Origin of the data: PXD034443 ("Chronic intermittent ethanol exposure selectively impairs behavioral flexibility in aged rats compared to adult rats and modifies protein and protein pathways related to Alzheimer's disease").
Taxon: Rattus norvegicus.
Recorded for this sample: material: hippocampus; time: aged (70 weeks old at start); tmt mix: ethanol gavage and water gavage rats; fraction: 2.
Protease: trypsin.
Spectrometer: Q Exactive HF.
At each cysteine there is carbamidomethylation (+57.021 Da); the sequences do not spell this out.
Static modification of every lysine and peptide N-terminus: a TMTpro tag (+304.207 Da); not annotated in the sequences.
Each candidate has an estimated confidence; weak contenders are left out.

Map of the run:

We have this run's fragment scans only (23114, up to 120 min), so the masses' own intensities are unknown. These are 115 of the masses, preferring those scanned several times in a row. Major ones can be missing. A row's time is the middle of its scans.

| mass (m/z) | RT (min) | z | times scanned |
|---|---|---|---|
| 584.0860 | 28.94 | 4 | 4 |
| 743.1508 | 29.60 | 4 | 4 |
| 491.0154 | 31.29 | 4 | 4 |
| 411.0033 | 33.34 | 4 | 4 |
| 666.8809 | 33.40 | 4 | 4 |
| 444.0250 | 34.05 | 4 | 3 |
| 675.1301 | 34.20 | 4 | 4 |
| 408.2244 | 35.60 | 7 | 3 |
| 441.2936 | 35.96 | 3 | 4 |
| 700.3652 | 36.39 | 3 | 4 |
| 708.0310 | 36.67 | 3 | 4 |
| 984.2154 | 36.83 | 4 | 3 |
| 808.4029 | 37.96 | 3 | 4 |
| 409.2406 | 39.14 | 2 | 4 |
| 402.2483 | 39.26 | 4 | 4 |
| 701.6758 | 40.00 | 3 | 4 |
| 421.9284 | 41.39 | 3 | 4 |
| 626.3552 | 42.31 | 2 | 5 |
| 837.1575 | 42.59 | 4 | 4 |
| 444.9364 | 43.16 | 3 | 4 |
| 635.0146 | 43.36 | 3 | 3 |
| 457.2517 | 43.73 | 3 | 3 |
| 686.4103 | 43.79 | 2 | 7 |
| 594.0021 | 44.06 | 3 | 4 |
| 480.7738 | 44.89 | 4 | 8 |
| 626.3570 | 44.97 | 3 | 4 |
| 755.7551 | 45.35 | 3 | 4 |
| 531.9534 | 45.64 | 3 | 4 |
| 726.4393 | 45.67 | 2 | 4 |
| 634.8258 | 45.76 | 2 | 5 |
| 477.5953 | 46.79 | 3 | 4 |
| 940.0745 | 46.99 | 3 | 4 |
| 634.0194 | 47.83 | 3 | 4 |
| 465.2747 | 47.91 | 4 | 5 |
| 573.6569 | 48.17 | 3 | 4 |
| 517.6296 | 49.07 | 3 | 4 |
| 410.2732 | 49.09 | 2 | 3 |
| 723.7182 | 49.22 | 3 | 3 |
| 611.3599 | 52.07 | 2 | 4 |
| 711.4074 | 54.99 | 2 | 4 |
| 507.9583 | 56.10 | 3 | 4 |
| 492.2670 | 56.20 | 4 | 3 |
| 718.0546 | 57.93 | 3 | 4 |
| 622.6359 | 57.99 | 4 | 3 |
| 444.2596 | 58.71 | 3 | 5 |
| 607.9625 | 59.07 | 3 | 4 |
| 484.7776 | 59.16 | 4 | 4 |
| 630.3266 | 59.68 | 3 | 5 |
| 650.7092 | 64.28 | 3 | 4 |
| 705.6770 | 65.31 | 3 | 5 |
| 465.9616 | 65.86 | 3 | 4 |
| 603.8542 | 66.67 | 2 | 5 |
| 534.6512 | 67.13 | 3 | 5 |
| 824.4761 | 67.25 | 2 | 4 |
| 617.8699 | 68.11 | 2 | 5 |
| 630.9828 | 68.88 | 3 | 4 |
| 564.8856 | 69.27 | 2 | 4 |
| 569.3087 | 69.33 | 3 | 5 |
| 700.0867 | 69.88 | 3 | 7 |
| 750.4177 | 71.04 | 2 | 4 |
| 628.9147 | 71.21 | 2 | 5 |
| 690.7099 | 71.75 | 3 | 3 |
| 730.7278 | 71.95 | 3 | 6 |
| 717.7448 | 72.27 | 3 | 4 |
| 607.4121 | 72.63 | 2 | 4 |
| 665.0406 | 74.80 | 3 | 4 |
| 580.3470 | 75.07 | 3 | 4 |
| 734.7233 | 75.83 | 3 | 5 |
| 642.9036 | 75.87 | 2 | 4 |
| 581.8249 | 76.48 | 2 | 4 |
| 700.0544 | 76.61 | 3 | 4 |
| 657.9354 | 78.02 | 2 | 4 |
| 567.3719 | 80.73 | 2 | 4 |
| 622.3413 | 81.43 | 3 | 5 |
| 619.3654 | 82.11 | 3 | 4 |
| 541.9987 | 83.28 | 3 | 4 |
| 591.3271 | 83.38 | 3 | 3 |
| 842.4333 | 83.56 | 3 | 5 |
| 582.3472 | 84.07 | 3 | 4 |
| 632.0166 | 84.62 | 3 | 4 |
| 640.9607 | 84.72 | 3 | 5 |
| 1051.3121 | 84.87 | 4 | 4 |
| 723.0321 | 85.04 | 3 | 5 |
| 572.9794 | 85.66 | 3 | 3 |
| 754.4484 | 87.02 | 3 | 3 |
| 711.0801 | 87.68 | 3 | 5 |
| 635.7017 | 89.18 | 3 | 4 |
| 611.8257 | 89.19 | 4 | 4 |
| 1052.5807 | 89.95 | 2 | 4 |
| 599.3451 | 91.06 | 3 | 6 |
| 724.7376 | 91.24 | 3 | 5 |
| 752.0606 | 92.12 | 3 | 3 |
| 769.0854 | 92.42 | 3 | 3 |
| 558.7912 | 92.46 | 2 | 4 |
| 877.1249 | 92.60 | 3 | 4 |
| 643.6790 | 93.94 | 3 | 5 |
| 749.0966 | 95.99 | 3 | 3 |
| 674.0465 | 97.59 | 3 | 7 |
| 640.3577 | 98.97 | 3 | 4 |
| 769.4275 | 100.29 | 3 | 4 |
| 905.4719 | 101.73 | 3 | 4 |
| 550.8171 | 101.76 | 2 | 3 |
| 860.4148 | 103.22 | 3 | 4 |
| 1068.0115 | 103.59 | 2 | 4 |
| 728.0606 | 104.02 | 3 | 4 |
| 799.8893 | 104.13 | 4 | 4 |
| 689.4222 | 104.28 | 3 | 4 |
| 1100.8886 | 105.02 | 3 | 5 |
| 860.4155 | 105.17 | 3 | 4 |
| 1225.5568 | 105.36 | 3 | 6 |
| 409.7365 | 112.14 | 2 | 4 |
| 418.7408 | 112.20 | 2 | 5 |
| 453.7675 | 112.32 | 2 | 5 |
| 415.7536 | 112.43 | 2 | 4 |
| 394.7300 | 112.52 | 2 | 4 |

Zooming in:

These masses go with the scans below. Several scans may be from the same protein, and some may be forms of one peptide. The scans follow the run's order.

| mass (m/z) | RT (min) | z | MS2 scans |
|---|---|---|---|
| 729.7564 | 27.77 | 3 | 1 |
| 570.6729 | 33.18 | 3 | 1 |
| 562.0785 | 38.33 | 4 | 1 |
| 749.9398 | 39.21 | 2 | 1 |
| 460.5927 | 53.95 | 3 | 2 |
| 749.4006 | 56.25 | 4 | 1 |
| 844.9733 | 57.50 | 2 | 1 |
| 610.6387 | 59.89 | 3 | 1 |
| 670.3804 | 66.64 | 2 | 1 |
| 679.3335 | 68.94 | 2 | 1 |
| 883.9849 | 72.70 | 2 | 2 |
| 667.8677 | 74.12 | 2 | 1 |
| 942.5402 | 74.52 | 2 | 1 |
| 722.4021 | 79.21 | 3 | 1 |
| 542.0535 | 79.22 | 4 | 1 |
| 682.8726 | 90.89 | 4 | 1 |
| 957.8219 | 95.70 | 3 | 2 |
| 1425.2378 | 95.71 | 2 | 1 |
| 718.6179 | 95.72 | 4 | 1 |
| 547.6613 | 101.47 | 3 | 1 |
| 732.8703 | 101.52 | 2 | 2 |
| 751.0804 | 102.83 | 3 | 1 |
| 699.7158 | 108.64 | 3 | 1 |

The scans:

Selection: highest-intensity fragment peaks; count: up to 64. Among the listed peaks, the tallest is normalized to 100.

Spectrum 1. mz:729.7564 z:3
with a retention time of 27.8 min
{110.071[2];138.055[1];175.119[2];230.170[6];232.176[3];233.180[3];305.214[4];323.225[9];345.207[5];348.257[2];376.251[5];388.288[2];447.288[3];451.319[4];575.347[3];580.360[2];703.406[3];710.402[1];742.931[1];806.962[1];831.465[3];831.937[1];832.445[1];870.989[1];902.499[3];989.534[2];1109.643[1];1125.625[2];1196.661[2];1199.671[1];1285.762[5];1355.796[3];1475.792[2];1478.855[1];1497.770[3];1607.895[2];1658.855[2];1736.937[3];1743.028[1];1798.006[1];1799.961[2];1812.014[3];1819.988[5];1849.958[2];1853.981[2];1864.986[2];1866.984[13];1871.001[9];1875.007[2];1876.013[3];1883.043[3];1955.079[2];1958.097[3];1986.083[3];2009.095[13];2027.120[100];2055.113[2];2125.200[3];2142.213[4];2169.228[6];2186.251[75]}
Peak assignments: 305.21 = intact tag, 348.26 = a(1), 376.25 = b(1), 447.29 = b(2), 451.32 = y(1), 575.35 = b(3), 580.36 = y(2), 703.41 = b(4), 742.93 = y(8)^2, 806.96 = y(9)^2, 831.47 = b(5), 870.99 = y(10)^2, 902.50 = b(6), 989.53 = b(7), 1285.76 = y(6), 1478.86 = b(9), 1607.90 = b(10), 1736.94 = b(11), 1812.01 = y(11)
Peptide: AAQQQASGKEEK
How sure: probable

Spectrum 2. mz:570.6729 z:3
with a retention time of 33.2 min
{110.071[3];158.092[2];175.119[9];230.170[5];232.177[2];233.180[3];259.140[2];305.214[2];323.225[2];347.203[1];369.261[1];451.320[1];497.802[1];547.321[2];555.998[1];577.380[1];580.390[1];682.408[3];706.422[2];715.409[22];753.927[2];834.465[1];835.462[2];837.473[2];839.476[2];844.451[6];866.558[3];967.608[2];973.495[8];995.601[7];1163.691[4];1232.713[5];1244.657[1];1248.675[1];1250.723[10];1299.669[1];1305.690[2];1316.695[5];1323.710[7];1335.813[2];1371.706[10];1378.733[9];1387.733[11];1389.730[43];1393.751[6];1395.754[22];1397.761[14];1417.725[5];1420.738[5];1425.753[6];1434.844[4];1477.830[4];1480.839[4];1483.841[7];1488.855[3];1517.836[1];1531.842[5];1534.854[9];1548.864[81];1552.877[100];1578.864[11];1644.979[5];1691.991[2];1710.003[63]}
Peak assignments: 158.09 = y(1)-NH3, 175.12 = y(1), 259.14 = y(2)-NH3, 305.21 = intact tag, 347.20 = y(3), 369.26 = b(1)^2, 547.32 = y(5), 682.41 = b(7)^2, 715.41 = y(7), 844.45 = y(8), 866.56 = b(2), 967.61 = a(3), 973.50 = y(9), 995.60 = b(3), 1163.69 = b(5), 1232.71 = b(6)-H2O, 1250.72 = b(6), 1434.84 = b(8), 1710.00 = parent
Peptide: KEEPASLATR
How sure: confident

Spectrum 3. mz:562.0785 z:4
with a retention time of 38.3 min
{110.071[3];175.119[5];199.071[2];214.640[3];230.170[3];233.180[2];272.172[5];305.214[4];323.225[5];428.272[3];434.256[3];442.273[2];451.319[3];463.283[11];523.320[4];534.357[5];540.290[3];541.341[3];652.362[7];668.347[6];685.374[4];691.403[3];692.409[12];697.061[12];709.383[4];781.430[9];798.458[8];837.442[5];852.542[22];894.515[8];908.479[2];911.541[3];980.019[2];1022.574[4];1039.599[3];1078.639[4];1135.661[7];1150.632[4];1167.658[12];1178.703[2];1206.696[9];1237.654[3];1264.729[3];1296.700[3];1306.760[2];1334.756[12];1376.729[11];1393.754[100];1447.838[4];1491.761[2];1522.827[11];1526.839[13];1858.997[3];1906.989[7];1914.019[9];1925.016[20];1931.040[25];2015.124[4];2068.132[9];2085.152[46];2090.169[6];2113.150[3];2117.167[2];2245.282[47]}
Peak assignments: 175.12 = y(1), 214.64 = y(3)^2, 272.17 = y(2), 305.21 = intact tag, 428.27 = y(3), 540.29 = y(4)-NH3, 668.35 = y(5)-NH3, 685.37 = y(5), 781.43 = y(6)-NH3, 798.46 = y(6), 852.54 = b(2), 894.52 = y(7)-NH3, 911.54 = y(7), 1022.57 = y(8)-NH3, 1039.60 = y(8), 1078.64 = b(4), 1135.66 = b(5), 1150.63 = y(10)-NH3, 1167.66 = y(10), 1178.70 = a(6), 1206.70 = b(6), 1296.70 = y(11), 1306.76 = a(7), 1334.76 = b(7), 1376.73 = y(12)-NH3, 1393.75 = y(12), 1447.84 = b(8), 1491.76 = y(13)-NH3, 2245.28 = parent
Peptide: KDPEGAQILQERPR
How sure: confident

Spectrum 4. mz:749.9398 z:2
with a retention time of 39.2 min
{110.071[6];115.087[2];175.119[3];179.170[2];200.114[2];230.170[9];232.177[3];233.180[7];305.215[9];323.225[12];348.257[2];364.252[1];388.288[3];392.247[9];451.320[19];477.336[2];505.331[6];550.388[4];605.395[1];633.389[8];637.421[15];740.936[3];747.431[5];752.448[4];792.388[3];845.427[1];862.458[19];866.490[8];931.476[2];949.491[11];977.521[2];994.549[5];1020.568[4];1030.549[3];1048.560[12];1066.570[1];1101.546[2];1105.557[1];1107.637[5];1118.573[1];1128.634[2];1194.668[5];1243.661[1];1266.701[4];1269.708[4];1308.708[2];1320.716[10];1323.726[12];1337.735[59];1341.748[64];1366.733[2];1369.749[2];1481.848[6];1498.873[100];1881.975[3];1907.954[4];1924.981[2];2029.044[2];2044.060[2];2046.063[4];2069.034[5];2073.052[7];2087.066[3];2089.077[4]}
Peak assignments: 305.22 = intact tag, 364.25 = a(1), 392.25 = b(1), 451.32 = y(1), 477.34 = a(2), 505.33 = b(2), 550.39 = y(2), 605.40 = a(3), 633.39 = b(3), 637.42 = y(3), 740.94 = parent-H2O^2, 747.43 = b(4), 752.45 = y(4), 845.43 = b(5)-NH3, 862.46 = b(5), 866.49 = y(5), 931.48 = b(6)-H2O, 949.49 = b(6), 977.52 = y(6)-NH3, 994.55 = y(6), 1020.57 = a(7), 1030.55 = b(7)-H2O, 1048.56 = b(7), 1107.64 = y(7), 1498.87 = parent
Peptide: SLQNDSVK
How sure: confident

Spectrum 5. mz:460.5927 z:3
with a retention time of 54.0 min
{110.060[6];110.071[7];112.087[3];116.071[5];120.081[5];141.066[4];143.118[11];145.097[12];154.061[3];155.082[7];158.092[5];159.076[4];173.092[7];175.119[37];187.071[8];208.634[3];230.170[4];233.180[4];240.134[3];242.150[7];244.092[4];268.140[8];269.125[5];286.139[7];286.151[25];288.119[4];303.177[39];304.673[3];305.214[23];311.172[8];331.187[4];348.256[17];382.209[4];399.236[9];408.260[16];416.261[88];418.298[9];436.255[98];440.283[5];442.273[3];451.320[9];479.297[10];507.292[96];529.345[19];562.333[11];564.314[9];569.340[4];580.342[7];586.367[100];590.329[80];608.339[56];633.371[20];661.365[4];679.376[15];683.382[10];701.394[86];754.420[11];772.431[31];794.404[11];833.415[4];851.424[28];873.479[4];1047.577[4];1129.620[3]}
Peak assignments: 112.09 = imm. R-NH3, 158.09 = y(1)-NH3, 175.12 = y(1), 208.63 = y(3)^2, 286.15 = y(2)-NH3, 303.18 = y(2), 305.21 = intact tag, 399.24 = y(3)-NH3, 416.26 = y(3), 529.35 = y(4), 569.34 = y(5)-NH3, 586.37 = y(5), 794.40 = b(5), 833.42 = b(6)-H2O, 851.42 = b(6)
Peptide: SPASM[+15.9949]GIIQR
How sure: confident

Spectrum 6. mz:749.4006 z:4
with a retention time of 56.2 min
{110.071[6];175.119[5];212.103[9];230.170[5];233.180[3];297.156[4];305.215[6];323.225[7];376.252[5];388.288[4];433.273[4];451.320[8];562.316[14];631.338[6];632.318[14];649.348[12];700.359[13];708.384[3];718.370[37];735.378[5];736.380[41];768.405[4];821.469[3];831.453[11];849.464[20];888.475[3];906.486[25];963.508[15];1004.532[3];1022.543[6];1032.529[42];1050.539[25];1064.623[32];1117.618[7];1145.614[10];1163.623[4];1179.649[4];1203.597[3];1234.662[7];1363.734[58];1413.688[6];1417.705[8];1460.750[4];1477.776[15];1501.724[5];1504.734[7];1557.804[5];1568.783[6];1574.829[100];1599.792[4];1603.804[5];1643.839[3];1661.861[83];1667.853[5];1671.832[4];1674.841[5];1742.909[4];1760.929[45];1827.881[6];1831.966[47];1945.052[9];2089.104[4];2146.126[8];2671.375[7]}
Peak assignments: 175.12 = y(1), 212.10 = internal-PN, 305.22 = intact tag, 376.25 = b(1), 433.27 = b(2), 562.32 = b(3), 631.34 = b(4)-H2O, 632.32 = y(5), 649.35 = b(4), 708.38 = a(5), 718.37 = b(5)-H2O, 736.38 = b(5), 821.47 = a(6), 831.45 = b(6)-H2O, 849.46 = b(6), 888.48 = b(7)-H2O, 906.49 = b(7), 963.51 = b(8), 1022.54 = a(9), 1032.53 = b(9)-H2O, 1050.54 = b(9), 1064.62 = y(6), 1145.61 = b(10)-H2O, 1163.62 = b(10), 1179.65 = y(7), 1234.66 = b(11), 1363.73 = y(9), 1460.75 = y(10)-NH3, 1477.78 = y(10), 1557.80 = y(11)-NH3, 1574.83 = y(11), 1643.84 = y(12)-H2O, 1661.86 = y(12), 1742.91 = y(13)-H2O, 1760.93 = y(13), 1831.97 = y(14), 1945.05 = y(15), 2089.10 = y(17), 2146.13 = y(18)
Peptide: AGESSLGGSLAVSPNPSDKPMTQR
How sure: confident

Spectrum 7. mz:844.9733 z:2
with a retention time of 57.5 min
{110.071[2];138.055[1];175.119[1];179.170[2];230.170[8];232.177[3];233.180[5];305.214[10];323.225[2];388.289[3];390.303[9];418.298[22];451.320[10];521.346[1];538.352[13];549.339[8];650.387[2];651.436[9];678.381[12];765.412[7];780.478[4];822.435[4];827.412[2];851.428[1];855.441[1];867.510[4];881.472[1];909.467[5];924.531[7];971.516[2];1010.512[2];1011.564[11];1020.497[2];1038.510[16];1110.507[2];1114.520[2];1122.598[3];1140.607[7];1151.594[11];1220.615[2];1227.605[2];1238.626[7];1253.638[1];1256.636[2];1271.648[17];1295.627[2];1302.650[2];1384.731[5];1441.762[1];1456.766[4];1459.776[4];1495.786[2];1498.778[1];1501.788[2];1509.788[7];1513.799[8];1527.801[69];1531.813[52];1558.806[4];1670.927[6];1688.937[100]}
Peak assignments: 305.21 = intact tag, 390.30 = a(1), 418.30 = b(1), 451.32 = y(1), 521.35 = a(2), 538.35 = y(2), 549.34 = b(2), 650.39 = a(3), 651.44 = y(3), 678.38 = b(3), 765.41 = b(4), 780.48 = y(4), 822.44 = b(5), 867.51 = y(5), 881.47 = a(6), 909.47 = b(6), 924.53 = y(6), 1010.51 = a(7), 1011.56 = y(7), 1020.50 = b(7)-H2O, 1038.51 = b(7), 1122.60 = y(8)-H2O, 1140.61 = y(8), 1151.59 = b(8), 1220.62 = b(9)-H2O, 1238.63 = b(9), 1253.64 = y(9)-H2O, 1271.65 = y(9), 1688.94 = parent
Peptide: IMESGSELSK
How sure: confident

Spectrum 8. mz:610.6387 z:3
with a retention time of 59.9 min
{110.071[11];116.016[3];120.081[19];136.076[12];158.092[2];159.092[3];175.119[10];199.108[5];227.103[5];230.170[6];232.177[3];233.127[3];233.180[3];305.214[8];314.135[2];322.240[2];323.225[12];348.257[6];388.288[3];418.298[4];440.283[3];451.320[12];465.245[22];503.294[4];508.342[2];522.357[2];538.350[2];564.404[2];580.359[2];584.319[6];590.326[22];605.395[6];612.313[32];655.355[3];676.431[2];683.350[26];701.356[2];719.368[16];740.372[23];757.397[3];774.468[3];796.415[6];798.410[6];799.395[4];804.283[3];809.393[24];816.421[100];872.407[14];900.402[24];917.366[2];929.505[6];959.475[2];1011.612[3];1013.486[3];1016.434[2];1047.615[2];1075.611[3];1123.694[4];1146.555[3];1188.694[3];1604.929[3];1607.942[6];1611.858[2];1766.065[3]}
Peak assignments: 120.08 = imm. F, 158.09 = y(1)-NH3, 175.12 = y(1), 199.11 = internal-PE-CO, 227.10 = internal-PE, 305.21 = intact tag, 314.14 = internal-PES, 465.25 = b(1), 503.29 = y(4), 584.32 = a(2), 590.33 = y(5), 612.31 = b(2), 655.36 = a(3), 683.35 = b(3), 701.36 = y(6)-H2O, 719.37 = y(6), 740.37 = b(4), 798.41 = y(7)-H2O, 799.40 = y(7)-NH3, 816.42 = y(7), 872.41 = a(5), 900.40 = b(5), 929.51 = y(8), 1013.49 = b(6), 1146.56 = y(10)
Peptide: CFAGCLPESSLQR as its M+1 isotope
How sure: confident

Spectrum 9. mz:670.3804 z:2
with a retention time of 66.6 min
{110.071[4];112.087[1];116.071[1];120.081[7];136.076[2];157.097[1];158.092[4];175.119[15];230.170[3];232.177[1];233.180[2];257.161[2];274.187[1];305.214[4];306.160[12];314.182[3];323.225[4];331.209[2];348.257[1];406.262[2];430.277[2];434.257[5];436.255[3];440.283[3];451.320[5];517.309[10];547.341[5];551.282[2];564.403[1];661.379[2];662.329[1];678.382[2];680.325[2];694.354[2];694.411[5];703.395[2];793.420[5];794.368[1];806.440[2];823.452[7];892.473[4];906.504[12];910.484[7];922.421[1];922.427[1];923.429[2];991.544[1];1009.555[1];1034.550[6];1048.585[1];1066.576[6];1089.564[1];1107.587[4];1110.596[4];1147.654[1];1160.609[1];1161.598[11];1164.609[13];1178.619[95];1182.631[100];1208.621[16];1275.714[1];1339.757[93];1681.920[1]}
Peak assignments: 112.09 = imm. R-NH3, 120.08 = imm. F, 158.09 = y(1)-NH3, 175.12 = y(1), 257.16 = y(2)-NH3, 274.19 = y(2), 305.21 = intact tag, 314.18 = y(3)-NH3, 331.21 = y(3), 406.26 = a(1), 430.28 = y(4), 434.26 = b(1), 517.31 = y(5), 547.34 = b(2), 661.38 = parent-H2O^2, 694.41 = b(3), 793.42 = y(7), 823.45 = b(4), 892.47 = b(5)-H2O, 906.50 = y(8), 910.48 = b(5), 991.54 = b(6)-H2O, 1009.56 = b(6), 1066.58 = b(7), 1339.76 = parent
Peptide: ELFESVGVR
How sure: confident

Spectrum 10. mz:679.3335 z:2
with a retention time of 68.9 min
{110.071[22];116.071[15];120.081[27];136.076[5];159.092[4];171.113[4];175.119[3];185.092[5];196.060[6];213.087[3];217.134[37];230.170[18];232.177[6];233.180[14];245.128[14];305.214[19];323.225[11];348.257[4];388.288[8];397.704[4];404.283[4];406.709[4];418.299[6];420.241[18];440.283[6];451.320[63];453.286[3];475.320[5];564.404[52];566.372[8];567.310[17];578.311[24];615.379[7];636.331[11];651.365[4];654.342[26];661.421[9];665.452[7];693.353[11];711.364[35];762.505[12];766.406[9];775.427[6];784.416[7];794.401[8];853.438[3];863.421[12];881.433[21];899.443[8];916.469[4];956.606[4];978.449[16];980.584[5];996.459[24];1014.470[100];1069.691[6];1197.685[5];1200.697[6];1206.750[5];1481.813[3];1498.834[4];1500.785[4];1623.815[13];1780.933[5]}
Peak assignments: no ion series assigned
Peptide: no peptide assigned

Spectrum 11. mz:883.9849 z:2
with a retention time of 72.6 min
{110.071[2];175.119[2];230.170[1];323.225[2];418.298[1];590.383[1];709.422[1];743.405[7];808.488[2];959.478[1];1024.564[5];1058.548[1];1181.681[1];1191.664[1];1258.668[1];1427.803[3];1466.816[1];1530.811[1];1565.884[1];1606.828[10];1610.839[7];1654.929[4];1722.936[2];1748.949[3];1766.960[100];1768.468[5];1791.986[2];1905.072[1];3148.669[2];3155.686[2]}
Peak assignments: 175.12 = y(1), 709.42 = b(4), 743.41 = y(6), 808.49 = b(5), 959.48 = y(8), 1024.56 = b(7), 1058.55 = y(9), 1258.67 = y(11), 1766.96 = parent
Peptide: GFSIVTDTPELQR
How sure: probable

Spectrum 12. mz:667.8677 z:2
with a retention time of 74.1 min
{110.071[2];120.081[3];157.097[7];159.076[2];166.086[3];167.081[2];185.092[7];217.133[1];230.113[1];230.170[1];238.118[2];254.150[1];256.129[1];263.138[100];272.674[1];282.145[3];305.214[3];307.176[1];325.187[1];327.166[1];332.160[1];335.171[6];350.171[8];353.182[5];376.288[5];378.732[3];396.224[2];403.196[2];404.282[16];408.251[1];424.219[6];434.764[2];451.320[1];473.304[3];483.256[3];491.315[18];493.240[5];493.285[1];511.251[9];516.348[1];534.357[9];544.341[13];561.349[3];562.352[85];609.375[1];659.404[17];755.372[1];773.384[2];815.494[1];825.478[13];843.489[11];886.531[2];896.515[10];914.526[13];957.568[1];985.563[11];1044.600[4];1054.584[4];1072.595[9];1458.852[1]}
Peak assignments: 120.08 = imm. F, 157.10 = internal-PS-CO, 159.08 = internal-SA, 166.09 = y(1), 167.08 = internal-PS-H2O, 185.09 = internal-PS, 230.11 = internal-SAA, 238.12 = internal-SAP-H2O, 256.13 = internal-SAP, 263.14 = y(2), 282.15 = internal-PPS, 305.21 = intact tag, 327.17 = internal-PSAA, 332.16 = y(3)-H2O, 350.17 = y(3), 353.18 = internal-SAPP, 376.29 = a(1), 403.20 = y(4)-H2O, 404.28 = b(1), 424.22 = internal-PPSAA, 473.30 = b(2)-H2O, 491.32 = b(2), 511.25 = internal-PPSAAS, 534.36 = a(3), 544.34 = b(3)-H2O, 562.35 = b(3), 659.40 = b(4), 755.37 = y(8)-H2O, 773.38 = y(8), 815.49 = a(6), 825.48 = b(6)-H2O, 843.49 = b(6), 886.53 = a(7), 896.52 = b(7)-H2O, 914.53 = b(7), 957.57 = a(8), 985.56 = b(8), 1044.60 = a(9), 1054.58 = b(9)-H2O, 1072.60 = b(9)
Peptide: VSAPPSAASPF
How sure: confident

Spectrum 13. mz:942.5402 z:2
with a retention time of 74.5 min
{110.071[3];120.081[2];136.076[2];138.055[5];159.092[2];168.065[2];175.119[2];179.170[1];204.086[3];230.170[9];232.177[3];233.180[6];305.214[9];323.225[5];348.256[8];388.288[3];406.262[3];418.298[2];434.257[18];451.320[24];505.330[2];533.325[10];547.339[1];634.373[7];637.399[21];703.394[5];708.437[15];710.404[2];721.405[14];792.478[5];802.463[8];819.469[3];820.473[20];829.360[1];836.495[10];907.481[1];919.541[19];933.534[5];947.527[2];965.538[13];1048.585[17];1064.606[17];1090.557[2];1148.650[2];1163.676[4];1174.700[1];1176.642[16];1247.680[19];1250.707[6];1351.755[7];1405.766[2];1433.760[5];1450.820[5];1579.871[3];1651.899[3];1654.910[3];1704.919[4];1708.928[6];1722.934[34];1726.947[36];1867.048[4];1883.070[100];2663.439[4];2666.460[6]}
Peak assignments: 159.09 = imm. W, 305.21 = intact tag, 406.26 = a(1), 434.26 = b(1), 451.32 = y(1), 505.33 = a(2), 533.33 = b(2), 634.37 = b(3), 637.40 = y(2), 703.39 = b(4)-H2O, 708.44 = y(3), 721.41 = b(4), 792.48 = a(5), 802.46 = b(5)-H2O, 819.47 = y(4)-NH3, 820.47 = b(5), 836.50 = y(4), 919.54 = b(6), 933.53 = parent-H2O^2, 947.53 = y(5)-H2O, 965.54 = y(5), 1048.59 = b(7), 1064.61 = y(6), 1148.65 = a(8), 1163.68 = y(7), 1176.64 = b(8), 1247.68 = b(9), 1250.71 = y(8), 1351.76 = y(9), 1405.77 = a(10), 1433.76 = b(10), 1450.82 = y(10)
Peptide: EVTSVVEQAWK
How sure: confident

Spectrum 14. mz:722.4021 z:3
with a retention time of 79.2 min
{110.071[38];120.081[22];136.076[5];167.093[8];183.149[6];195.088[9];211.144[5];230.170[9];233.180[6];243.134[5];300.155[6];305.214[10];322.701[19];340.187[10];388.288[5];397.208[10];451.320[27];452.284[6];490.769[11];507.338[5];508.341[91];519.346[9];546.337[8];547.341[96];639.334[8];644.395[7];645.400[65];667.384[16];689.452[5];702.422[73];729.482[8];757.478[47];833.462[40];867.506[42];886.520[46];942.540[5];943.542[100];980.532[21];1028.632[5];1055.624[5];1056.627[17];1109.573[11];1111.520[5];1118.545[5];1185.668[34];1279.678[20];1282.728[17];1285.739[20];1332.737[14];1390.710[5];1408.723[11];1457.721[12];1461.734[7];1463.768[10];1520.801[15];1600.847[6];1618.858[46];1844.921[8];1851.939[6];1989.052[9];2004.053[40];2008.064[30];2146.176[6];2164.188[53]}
Peak assignments: 110.07 = imm. H, 120.08 = imm. F, 167.09 = internal-GH-CO, 183.15 = internal-IP-CO, 195.09 = internal-GH, 211.14 = internal-IP, 243.13 = internal-IE, 300.16 = internal-IEG, 305.21 = intact tag, 340.19 = internal-PIE, 397.21 = internal-PIEG, 451.32 = y(1), 490.77 = y(6)^2, 508.34 = y(2), 519.35 = a(2), 547.34 = b(2), 639.33 = internal-PIEGLE, 644.40 = b(3), 645.40 = y(3), 702.42 = y(4), 729.48 = a(4), 757.48 = b(4), 833.46 = y(5), 886.52 = b(5), 943.54 = b(6), 980.53 = y(6), 1028.63 = a(7), 1056.63 = b(7), 1109.57 = y(7), 1185.67 = b(8), 1279.68 = y(9), 1332.74 = b(9), 1390.71 = y(10)-H2O, 1408.72 = y(10), 1463.77 = b(10), 1520.80 = b(11), 1600.85 = y(12)-H2O, 1618.86 = y(12)
Peptide: EIPIEGLEFMGHGK
How sure: confident

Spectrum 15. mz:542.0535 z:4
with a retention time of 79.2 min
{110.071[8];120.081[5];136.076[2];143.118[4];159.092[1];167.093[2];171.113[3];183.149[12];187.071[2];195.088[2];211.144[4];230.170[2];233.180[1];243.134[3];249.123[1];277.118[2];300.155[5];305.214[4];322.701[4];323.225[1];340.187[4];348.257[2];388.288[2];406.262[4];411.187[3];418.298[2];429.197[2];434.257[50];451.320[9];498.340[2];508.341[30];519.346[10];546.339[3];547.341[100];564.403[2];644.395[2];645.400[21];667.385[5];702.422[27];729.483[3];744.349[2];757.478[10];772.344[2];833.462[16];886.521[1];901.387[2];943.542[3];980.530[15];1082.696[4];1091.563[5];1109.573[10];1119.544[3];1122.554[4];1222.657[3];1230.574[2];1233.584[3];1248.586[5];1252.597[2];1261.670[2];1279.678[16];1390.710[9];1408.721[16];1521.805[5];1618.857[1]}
Same neutral mass as scan 14, in a different charge state and at about the same time. Recurring here: that scan's y(3), y(4), y(5), y(6), y(7), y(9), y(10) and y(12).
Peak assignments: 110.07 = imm. H, 120.08 = imm. F, 143.12 = internal-GL-CO, 167.09 = internal-GH-CO, 171.11 = internal-GL, 183.15 = internal-IP-CO, 187.07 = internal-EG, 195.09 = internal-GH, 211.14 = internal-IP, 243.13 = internal-IE, 249.12 = internal-EF-CO, 277.12 = internal-EF, 300.16 = internal-IEG, 305.21 = intact tag, 340.19 = internal-PIE, 406.26 = a(1), 429.20 = internal-EGLE, 434.26 = b(1), 451.32 = y(1), 508.34 = y(2), 519.35 = a(2), 547.34 = b(2), 644.40 = b(3), 645.40 = y(3), 702.42 = y(4), 729.48 = a(4), 757.48 = b(4), 833.46 = y(5), 886.52 = b(5), 943.54 = b(6), 980.53 = y(6), 1091.56 = y(7)-H2O, 1109.57 = y(7), 1222.66 = y(8), 1261.67 = y(9)-H2O, 1279.68 = y(9), 1390.71 = y(10)-H2O, 1408.72 = y(10), 1521.81 = y(11), 1618.86 = y(12)
Peptide: EIPIEGLEFMGHGK
How sure: confident

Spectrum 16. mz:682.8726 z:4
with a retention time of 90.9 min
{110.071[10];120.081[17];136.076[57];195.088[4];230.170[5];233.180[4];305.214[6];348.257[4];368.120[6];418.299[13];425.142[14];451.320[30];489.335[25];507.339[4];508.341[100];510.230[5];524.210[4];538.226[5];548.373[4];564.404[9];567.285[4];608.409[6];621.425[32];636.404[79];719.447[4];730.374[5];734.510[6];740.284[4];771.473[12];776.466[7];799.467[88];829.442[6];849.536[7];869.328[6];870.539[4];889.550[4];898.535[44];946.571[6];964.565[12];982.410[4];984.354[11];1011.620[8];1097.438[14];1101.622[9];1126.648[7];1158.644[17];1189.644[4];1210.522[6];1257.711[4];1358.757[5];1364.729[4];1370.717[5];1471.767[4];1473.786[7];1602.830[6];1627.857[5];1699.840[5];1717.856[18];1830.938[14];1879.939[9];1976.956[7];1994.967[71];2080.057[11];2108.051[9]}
Peak assignments: 110.07 = imm. H, 120.08 = imm. F, 136.08 = imm. Y, 195.09 = internal-GH, 305.21 = intact tag, 368.12 = internal-HDD, 418.30 = b(1), 425.14 = internal-GHDD, 451.32 = y(1), 489.34 = b(2), 508.34 = y(2), 608.41 = a(3), 621.43 = y(3), 636.40 = b(3), 734.51 = y(4), 771.47 = a(4), 799.47 = b(4), 849.54 = y(5), 870.54 = a(5), 898.54 = b(5), 964.57 = y(6), 1011.62 = b(6), 1101.62 = y(7), 1126.65 = b(7), 1158.64 = y(8), 1257.71 = y(9), 1358.76 = y(10), 1364.73 = parent^2, 1370.72 = b(9), 1471.77 = b(10), 1473.79 = y(11), 1602.83 = y(12), 1627.86 = b(12), 1699.84 = y(13)-H2O, 1717.86 = y(13), 1830.94 = y(14), 1879.94 = b(14), 1976.96 = b(15)-H2O, 1994.97 = b(15), 2080.06 = a(16), 2108.05 = b(16)
Peptide: LAFYVLDEDTVGHDDIIGK
How sure: confident

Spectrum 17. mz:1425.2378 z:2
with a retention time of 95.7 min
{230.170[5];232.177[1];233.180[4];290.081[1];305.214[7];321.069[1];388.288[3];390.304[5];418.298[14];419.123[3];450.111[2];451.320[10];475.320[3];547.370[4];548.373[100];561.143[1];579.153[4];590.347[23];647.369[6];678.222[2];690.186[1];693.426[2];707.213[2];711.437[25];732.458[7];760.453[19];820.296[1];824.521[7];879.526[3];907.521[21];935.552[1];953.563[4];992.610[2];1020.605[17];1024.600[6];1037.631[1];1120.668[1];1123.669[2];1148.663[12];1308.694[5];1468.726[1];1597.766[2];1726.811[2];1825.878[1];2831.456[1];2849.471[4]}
Peak assignments: 290.08 = internal-CE, 305.21 = intact tag, 321.07 = internal-CC, 390.30 = a(1), 418.30 = b(1), 419.12 = internal-CEE, 450.11 = internal-CCE, 451.32 = y(1), 475.32 = b(2), 548.37 = y(2), 579.15 = internal-CCEE, 590.35 = b(3), 647.37 = b(4), 693.43 = y(3)-H2O, 711.44 = y(3), 732.46 = a(5), 760.45 = b(5), 824.52 = y(4), 879.53 = a(6), 907.52 = b(6), 935.55 = y(5)-H2O, 953.56 = y(5), 992.61 = a(7), 1020.61 = b(7), 1024.60 = y(6), 1120.67 = a(8), 1123.67 = y(7), 1148.66 = b(8), 1308.69 = b(9), 1468.73 = b(10), 1597.77 = b(11), 1726.81 = b(12), 1825.88 = b(13), 2849.47 = parent
Peptide: LGDGLFLQCCEEVAELYPK
How sure: confident

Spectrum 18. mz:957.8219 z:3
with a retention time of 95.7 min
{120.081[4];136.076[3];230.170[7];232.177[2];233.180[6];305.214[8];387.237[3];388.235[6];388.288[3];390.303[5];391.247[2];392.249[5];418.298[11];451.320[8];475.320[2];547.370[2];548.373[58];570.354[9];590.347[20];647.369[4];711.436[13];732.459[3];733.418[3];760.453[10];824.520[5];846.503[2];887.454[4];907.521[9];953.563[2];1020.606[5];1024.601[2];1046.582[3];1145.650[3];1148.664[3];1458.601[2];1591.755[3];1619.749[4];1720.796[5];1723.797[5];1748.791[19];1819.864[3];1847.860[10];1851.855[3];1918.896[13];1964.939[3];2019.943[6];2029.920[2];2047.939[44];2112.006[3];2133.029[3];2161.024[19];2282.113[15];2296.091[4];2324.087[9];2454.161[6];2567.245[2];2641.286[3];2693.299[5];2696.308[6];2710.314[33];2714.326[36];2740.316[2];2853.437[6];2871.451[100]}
Against scan 17, the neutral mass is about 21.98 Da heavier. Recurring here: that scan's b(7), b(8), y(1), y(2), y(3), y(4), y(5) and y(6). Moved by the same mass: scan 17's b(12) to 1748.79, b(13) to 1847.86.
Peak assignments: 120.08 = imm. F, 136.08 = imm. Y, 305.21 = intact tag, 390.30 = a(1), 418.30 = b(1), 451.32 = y(1), 475.32 = b(2), 548.37 = y(2), 590.35 = b(3), 647.37 = b(4), 711.44 = y(3), 732.46 = a(5), 760.45 = b(5), 824.52 = y(4), 907.52 = b(6), 953.56 = y(5), 1020.61 = b(7), 1024.60 = y(6), 1148.66 = b(8), 1720.80 = a(12), 1723.80 = y(11), 1748.79 = b(12), 1819.86 = a(13), 1847.86 = b(13), 1851.86 = y(12), 1918.90 = b(14), 1964.94 = y(13), 2019.94 = a(15), 2029.92 = b(15)-H2O, 2047.94 = b(15), 2112.01 = y(14), 2133.03 = a(16), 2161.02 = b(16), 2282.11 = y(16), 2296.09 = a(17), 2324.09 = b(17), 2454.16 = y(18), 2871.45 = parent
Peptide: LGDGLFLQCCEEVAELYPK plus a sodium ion in place of a proton (+21.982 Da), site not determined
How sure: probable

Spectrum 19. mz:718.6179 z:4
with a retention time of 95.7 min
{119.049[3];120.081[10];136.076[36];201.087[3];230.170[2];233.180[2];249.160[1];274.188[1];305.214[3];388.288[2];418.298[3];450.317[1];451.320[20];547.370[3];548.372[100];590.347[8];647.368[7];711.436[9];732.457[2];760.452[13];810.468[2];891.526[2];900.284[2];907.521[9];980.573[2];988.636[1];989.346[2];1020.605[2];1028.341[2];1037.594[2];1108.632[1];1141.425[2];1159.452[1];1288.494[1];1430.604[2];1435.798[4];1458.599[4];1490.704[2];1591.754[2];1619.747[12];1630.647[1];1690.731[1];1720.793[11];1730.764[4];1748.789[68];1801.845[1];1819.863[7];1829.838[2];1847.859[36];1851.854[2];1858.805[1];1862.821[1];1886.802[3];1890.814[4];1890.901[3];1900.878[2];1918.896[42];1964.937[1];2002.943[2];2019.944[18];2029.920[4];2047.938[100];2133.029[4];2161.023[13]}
Same neutral mass as scan 18, in a different charge state and at about the same time. A modification may sit on another residue here, which would move the fragments between the two sites. Shared peaks include scan 18's b(14), b(15), b(16), y(1), y(2), y(3), y(12) and y(13).
Peak assignments: 120.08 = imm. F, 136.08 = imm. Y, 201.09 = internal-AE, 305.21 = intact tag, 418.30 = b(1), 451.32 = y(1), 548.37 = y(2), 590.35 = b(3), 647.37 = b(4), 711.44 = y(3), 732.46 = a(5), 760.45 = b(5), 907.52 = b(6), 1020.61 = b(7), 1591.75 = a(11), 1619.75 = b(11), 1720.79 = a(12), 1748.79 = b(12), 1819.86 = a(13), 1829.84 = b(13)-H2O, 1847.86 = b(13), 1851.85 = y(12), 1890.90 = a(14), 1900.88 = b(14)-H2O, 1918.90 = b(14), 1964.94 = y(13), 2019.94 = a(15), 2029.92 = b(15)-H2O, 2047.94 = b(15), 2133.03 = a(16), 2161.02 = b(16)
Peptide: LGDGLFLQCCEEVAELYPK, carrying a sodium ion in place of a proton (+21.982 Da) at an undetermined site
How sure: probable

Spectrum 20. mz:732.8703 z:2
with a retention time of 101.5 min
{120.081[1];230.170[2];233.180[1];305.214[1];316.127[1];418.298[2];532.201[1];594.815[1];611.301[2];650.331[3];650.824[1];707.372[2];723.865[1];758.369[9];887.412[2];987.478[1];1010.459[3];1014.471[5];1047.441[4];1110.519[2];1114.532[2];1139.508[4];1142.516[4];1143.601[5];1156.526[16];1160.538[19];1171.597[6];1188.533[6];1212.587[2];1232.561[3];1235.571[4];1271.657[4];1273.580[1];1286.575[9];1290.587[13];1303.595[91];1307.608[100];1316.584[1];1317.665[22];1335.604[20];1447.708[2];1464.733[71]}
Peak assignments: 120.08 = imm. F, 305.21 = intact tag, 418.30 = b(1), 532.20 = y(4), 707.37 = b(3), 723.87 = parent-H2O^2, 758.37 = y(6), 887.41 = y(7), 1047.44 = y(8), 1143.60 = a(7), 1171.60 = b(7), 1464.73 = parent
Peptide: LCELLSEQF with a sodium ion in place of a proton (+21.982 Da); the site is not settled
How sure: possible

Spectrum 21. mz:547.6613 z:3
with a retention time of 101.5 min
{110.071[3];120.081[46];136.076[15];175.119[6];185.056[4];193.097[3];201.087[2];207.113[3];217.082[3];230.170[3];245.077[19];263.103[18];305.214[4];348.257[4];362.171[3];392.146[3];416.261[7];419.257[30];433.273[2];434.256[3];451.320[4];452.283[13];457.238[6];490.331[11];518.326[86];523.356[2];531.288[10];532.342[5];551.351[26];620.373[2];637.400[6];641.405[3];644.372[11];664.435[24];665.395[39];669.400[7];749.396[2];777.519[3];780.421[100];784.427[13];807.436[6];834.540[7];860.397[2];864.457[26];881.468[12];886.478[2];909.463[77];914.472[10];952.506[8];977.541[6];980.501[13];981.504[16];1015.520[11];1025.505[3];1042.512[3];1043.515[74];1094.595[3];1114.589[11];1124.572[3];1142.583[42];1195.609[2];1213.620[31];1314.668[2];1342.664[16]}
Peak assignments: 120.08 = imm. F, 136.08 = imm. Y, 175.12 = y(1), 305.21 = intact tag, 416.26 = y(3), 452.28 = b(1), 523.36 = a(2), 531.29 = y(4), 551.35 = b(2), 644.37 = y(5), 664.44 = b(3), 777.52 = b(4), 807.44 = y(6), 834.54 = b(5), 864.46 = y(7), 977.54 = y(8)
Peptide: FVLLGYLDQLR
How sure: confident

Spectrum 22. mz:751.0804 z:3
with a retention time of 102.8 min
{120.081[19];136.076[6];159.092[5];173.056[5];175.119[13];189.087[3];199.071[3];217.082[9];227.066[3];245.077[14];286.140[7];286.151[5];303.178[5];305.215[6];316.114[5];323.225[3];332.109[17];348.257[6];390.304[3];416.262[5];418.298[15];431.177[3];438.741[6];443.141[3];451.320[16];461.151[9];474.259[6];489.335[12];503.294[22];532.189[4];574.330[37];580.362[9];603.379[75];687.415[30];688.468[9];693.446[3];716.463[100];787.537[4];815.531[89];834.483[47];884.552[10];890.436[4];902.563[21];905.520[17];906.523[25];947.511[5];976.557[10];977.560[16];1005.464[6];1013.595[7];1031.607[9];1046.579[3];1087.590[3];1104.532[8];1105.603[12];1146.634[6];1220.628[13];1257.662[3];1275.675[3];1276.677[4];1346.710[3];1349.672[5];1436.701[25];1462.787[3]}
Peak assignments: 120.08 = imm. F, 175.12 = y(1), 189.09 = internal-SE-CO, 199.07 = internal-SE-H2O, 217.08 = internal-SE, 227.07 = internal-ED-H2O, 245.08 = internal-ED, 286.15 = y(2)-NH3, 303.18 = y(2), 305.22 = intact tag, 316.11 = internal-DEA, 332.11 = internal-SED, 390.30 = a(1), 416.26 = y(3), 418.30 = b(1), 431.18 = internal-VSED, 461.15 = internal-SEDE, 489.34 = b(2), 503.29 = y(4), 574.33 = y(5), 603.38 = b(3), 687.42 = y(6), 688.47 = a(4), 716.46 = b(4), 787.54 = a(5), 815.53 = b(5), 834.48 = y(7), 884.55 = b(6)-H2O, 902.56 = b(6), 905.52 = y(8), 976.56 = y(9), 1013.60 = b(7)-H2O, 1031.61 = b(7), 1087.59 = y(10)-H2O, 1105.60 = y(10), 1146.63 = b(8), 1220.63 = y(11), 1257.66 = b(9)-H2O, 1275.68 = b(9), 1276.68 = b(9) isotope, 1346.71 = b(10), 1349.67 = y(12), 1436.70 = y(13)
Peptide: IANLVSEDEAAFLASLQR
How sure: confident

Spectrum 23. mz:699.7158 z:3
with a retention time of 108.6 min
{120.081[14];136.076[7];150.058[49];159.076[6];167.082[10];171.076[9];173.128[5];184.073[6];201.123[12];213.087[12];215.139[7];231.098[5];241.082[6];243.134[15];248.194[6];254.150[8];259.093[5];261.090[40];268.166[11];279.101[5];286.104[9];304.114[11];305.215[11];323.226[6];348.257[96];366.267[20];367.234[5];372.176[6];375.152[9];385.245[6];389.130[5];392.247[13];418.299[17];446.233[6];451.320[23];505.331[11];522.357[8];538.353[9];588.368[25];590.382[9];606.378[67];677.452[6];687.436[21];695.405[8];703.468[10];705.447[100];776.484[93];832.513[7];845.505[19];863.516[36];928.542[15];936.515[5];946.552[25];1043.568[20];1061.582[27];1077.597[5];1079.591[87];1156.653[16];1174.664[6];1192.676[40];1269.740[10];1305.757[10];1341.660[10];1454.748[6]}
Peak assignments: 150.06 = y(1), 159.08 = internal-AS, 173.13 = internal-TV-CO, 201.12 = internal-TV, 215.14 = internal-LE-CO, 231.10 = internal-EE-CO, 241.08 = internal-EE-H2O, 243.13 = internal-LE, 259.09 = internal-EE, 261.09 = y(2)-H2O, 279.10 = y(2), 286.10 = internal-STD-H2O, 304.11 = internal-STD, 305.22 = intact tag, 372.18 = internal-LEE, 375.15 = internal-ASTD, 385.25 = internal-LATV, 418.30 = b(1), 505.33 = b(2), 588.37 = b(3)-H2O, 606.38 = b(3), 677.45 = a(4), 687.44 = b(4)-H2O, 705.45 = b(4), 776.48 = b(5), 845.51 = b(6)-H2O, 863.52 = b(6), 946.55 = b(7)-H2O, 1061.58 = b(8)-H2O, 1079.59 = b(8), 1174.66 = b(9)-H2O, 1192.68 = b(9), 1305.76 = b(10)
Peptide: LSTVASTDILATVLEEM
How sure: confident

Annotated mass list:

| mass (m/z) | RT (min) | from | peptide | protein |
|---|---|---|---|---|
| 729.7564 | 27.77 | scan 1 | AAQQQASGKEEK | Syap1 |
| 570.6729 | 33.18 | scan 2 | KEEPASLATR | Rasal1 |
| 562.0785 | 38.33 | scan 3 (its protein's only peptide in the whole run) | KDPEGAQILQERPR | Coq4 (rests on one peptide) |
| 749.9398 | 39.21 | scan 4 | SLQNDSVK | Sacs |
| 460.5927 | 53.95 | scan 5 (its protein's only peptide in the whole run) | SPASM[+15.9949]GIIQR | Gpat3 (rests on one peptide) |
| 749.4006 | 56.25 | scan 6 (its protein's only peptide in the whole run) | AGESSLGGSLAVSPNPSDKPMTQR | Fam174a (rests on one peptide) |
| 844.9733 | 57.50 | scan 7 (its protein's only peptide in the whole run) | IMESGSELSK | Cnot9 (rests on one peptide) |
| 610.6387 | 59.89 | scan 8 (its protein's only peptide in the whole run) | CFAGCLPESSLQR as its M+1 isotope | Tbc1d7 (rests on one peptide) |
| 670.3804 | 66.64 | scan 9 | ELFESVGVR | Sacs |
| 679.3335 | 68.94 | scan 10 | no label | - |
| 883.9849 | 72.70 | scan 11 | GFSIVTDTPELQR | Nebl |
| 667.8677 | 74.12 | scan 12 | VSAPPSAASPF | Synpo |
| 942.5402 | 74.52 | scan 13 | EVTSVVEQAWK | Sacs |
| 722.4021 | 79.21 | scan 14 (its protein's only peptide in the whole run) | EIPIEGLEFMGHGK | Triap1 (rests on one peptide) |
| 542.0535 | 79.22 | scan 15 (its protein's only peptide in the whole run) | EIPIEGLEFMGHGK | Triap1 (rests on one peptide) |
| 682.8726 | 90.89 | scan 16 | LAFYVLDEDTVGHDDIIGK | Rasal1 |
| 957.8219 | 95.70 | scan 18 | LGDGLFLQCCEEVAELYPK plus a sodium ion in place of a proton (+21.982 Da), site not determined | Idh3B |
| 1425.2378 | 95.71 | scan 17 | LGDGLFLQCCEEVAELYPK | Idh3B |
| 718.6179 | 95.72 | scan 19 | LGDGLFLQCCEEVAELYPK + a sodium ion in place of a proton (+21.982 Da) (site open) | Idh3B |
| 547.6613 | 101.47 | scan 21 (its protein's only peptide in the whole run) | FVLLGYLDQLR | Dnajc16 (rests on one peptide) |
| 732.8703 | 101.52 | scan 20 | LCELLSEQF plus a sodium ion in place of a proton (+21.982 Da), site not determined (only a guess) | Ap2a2, if the peptide is right |
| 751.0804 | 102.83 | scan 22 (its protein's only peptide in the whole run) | IANLVSEDEAAFLASLQR | Aars2 (rests on one peptide) |
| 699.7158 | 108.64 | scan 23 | LSTVASTDILATVLEEM | Ap2a2 |

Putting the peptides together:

- Scans 2 and 16: 2 peptides of RAS protein activator like 1 (Rasal1, D3ZHY9). These scans cover residues 68-86 and 576-585 of its 801 residues.
- Scans 4, 9 and 13: 3 peptides of Sacsin (Sacs, D4A1D3). These scans cover residues 2394-2402, 3897-3904 and 4320-4330 of its 4590 residues.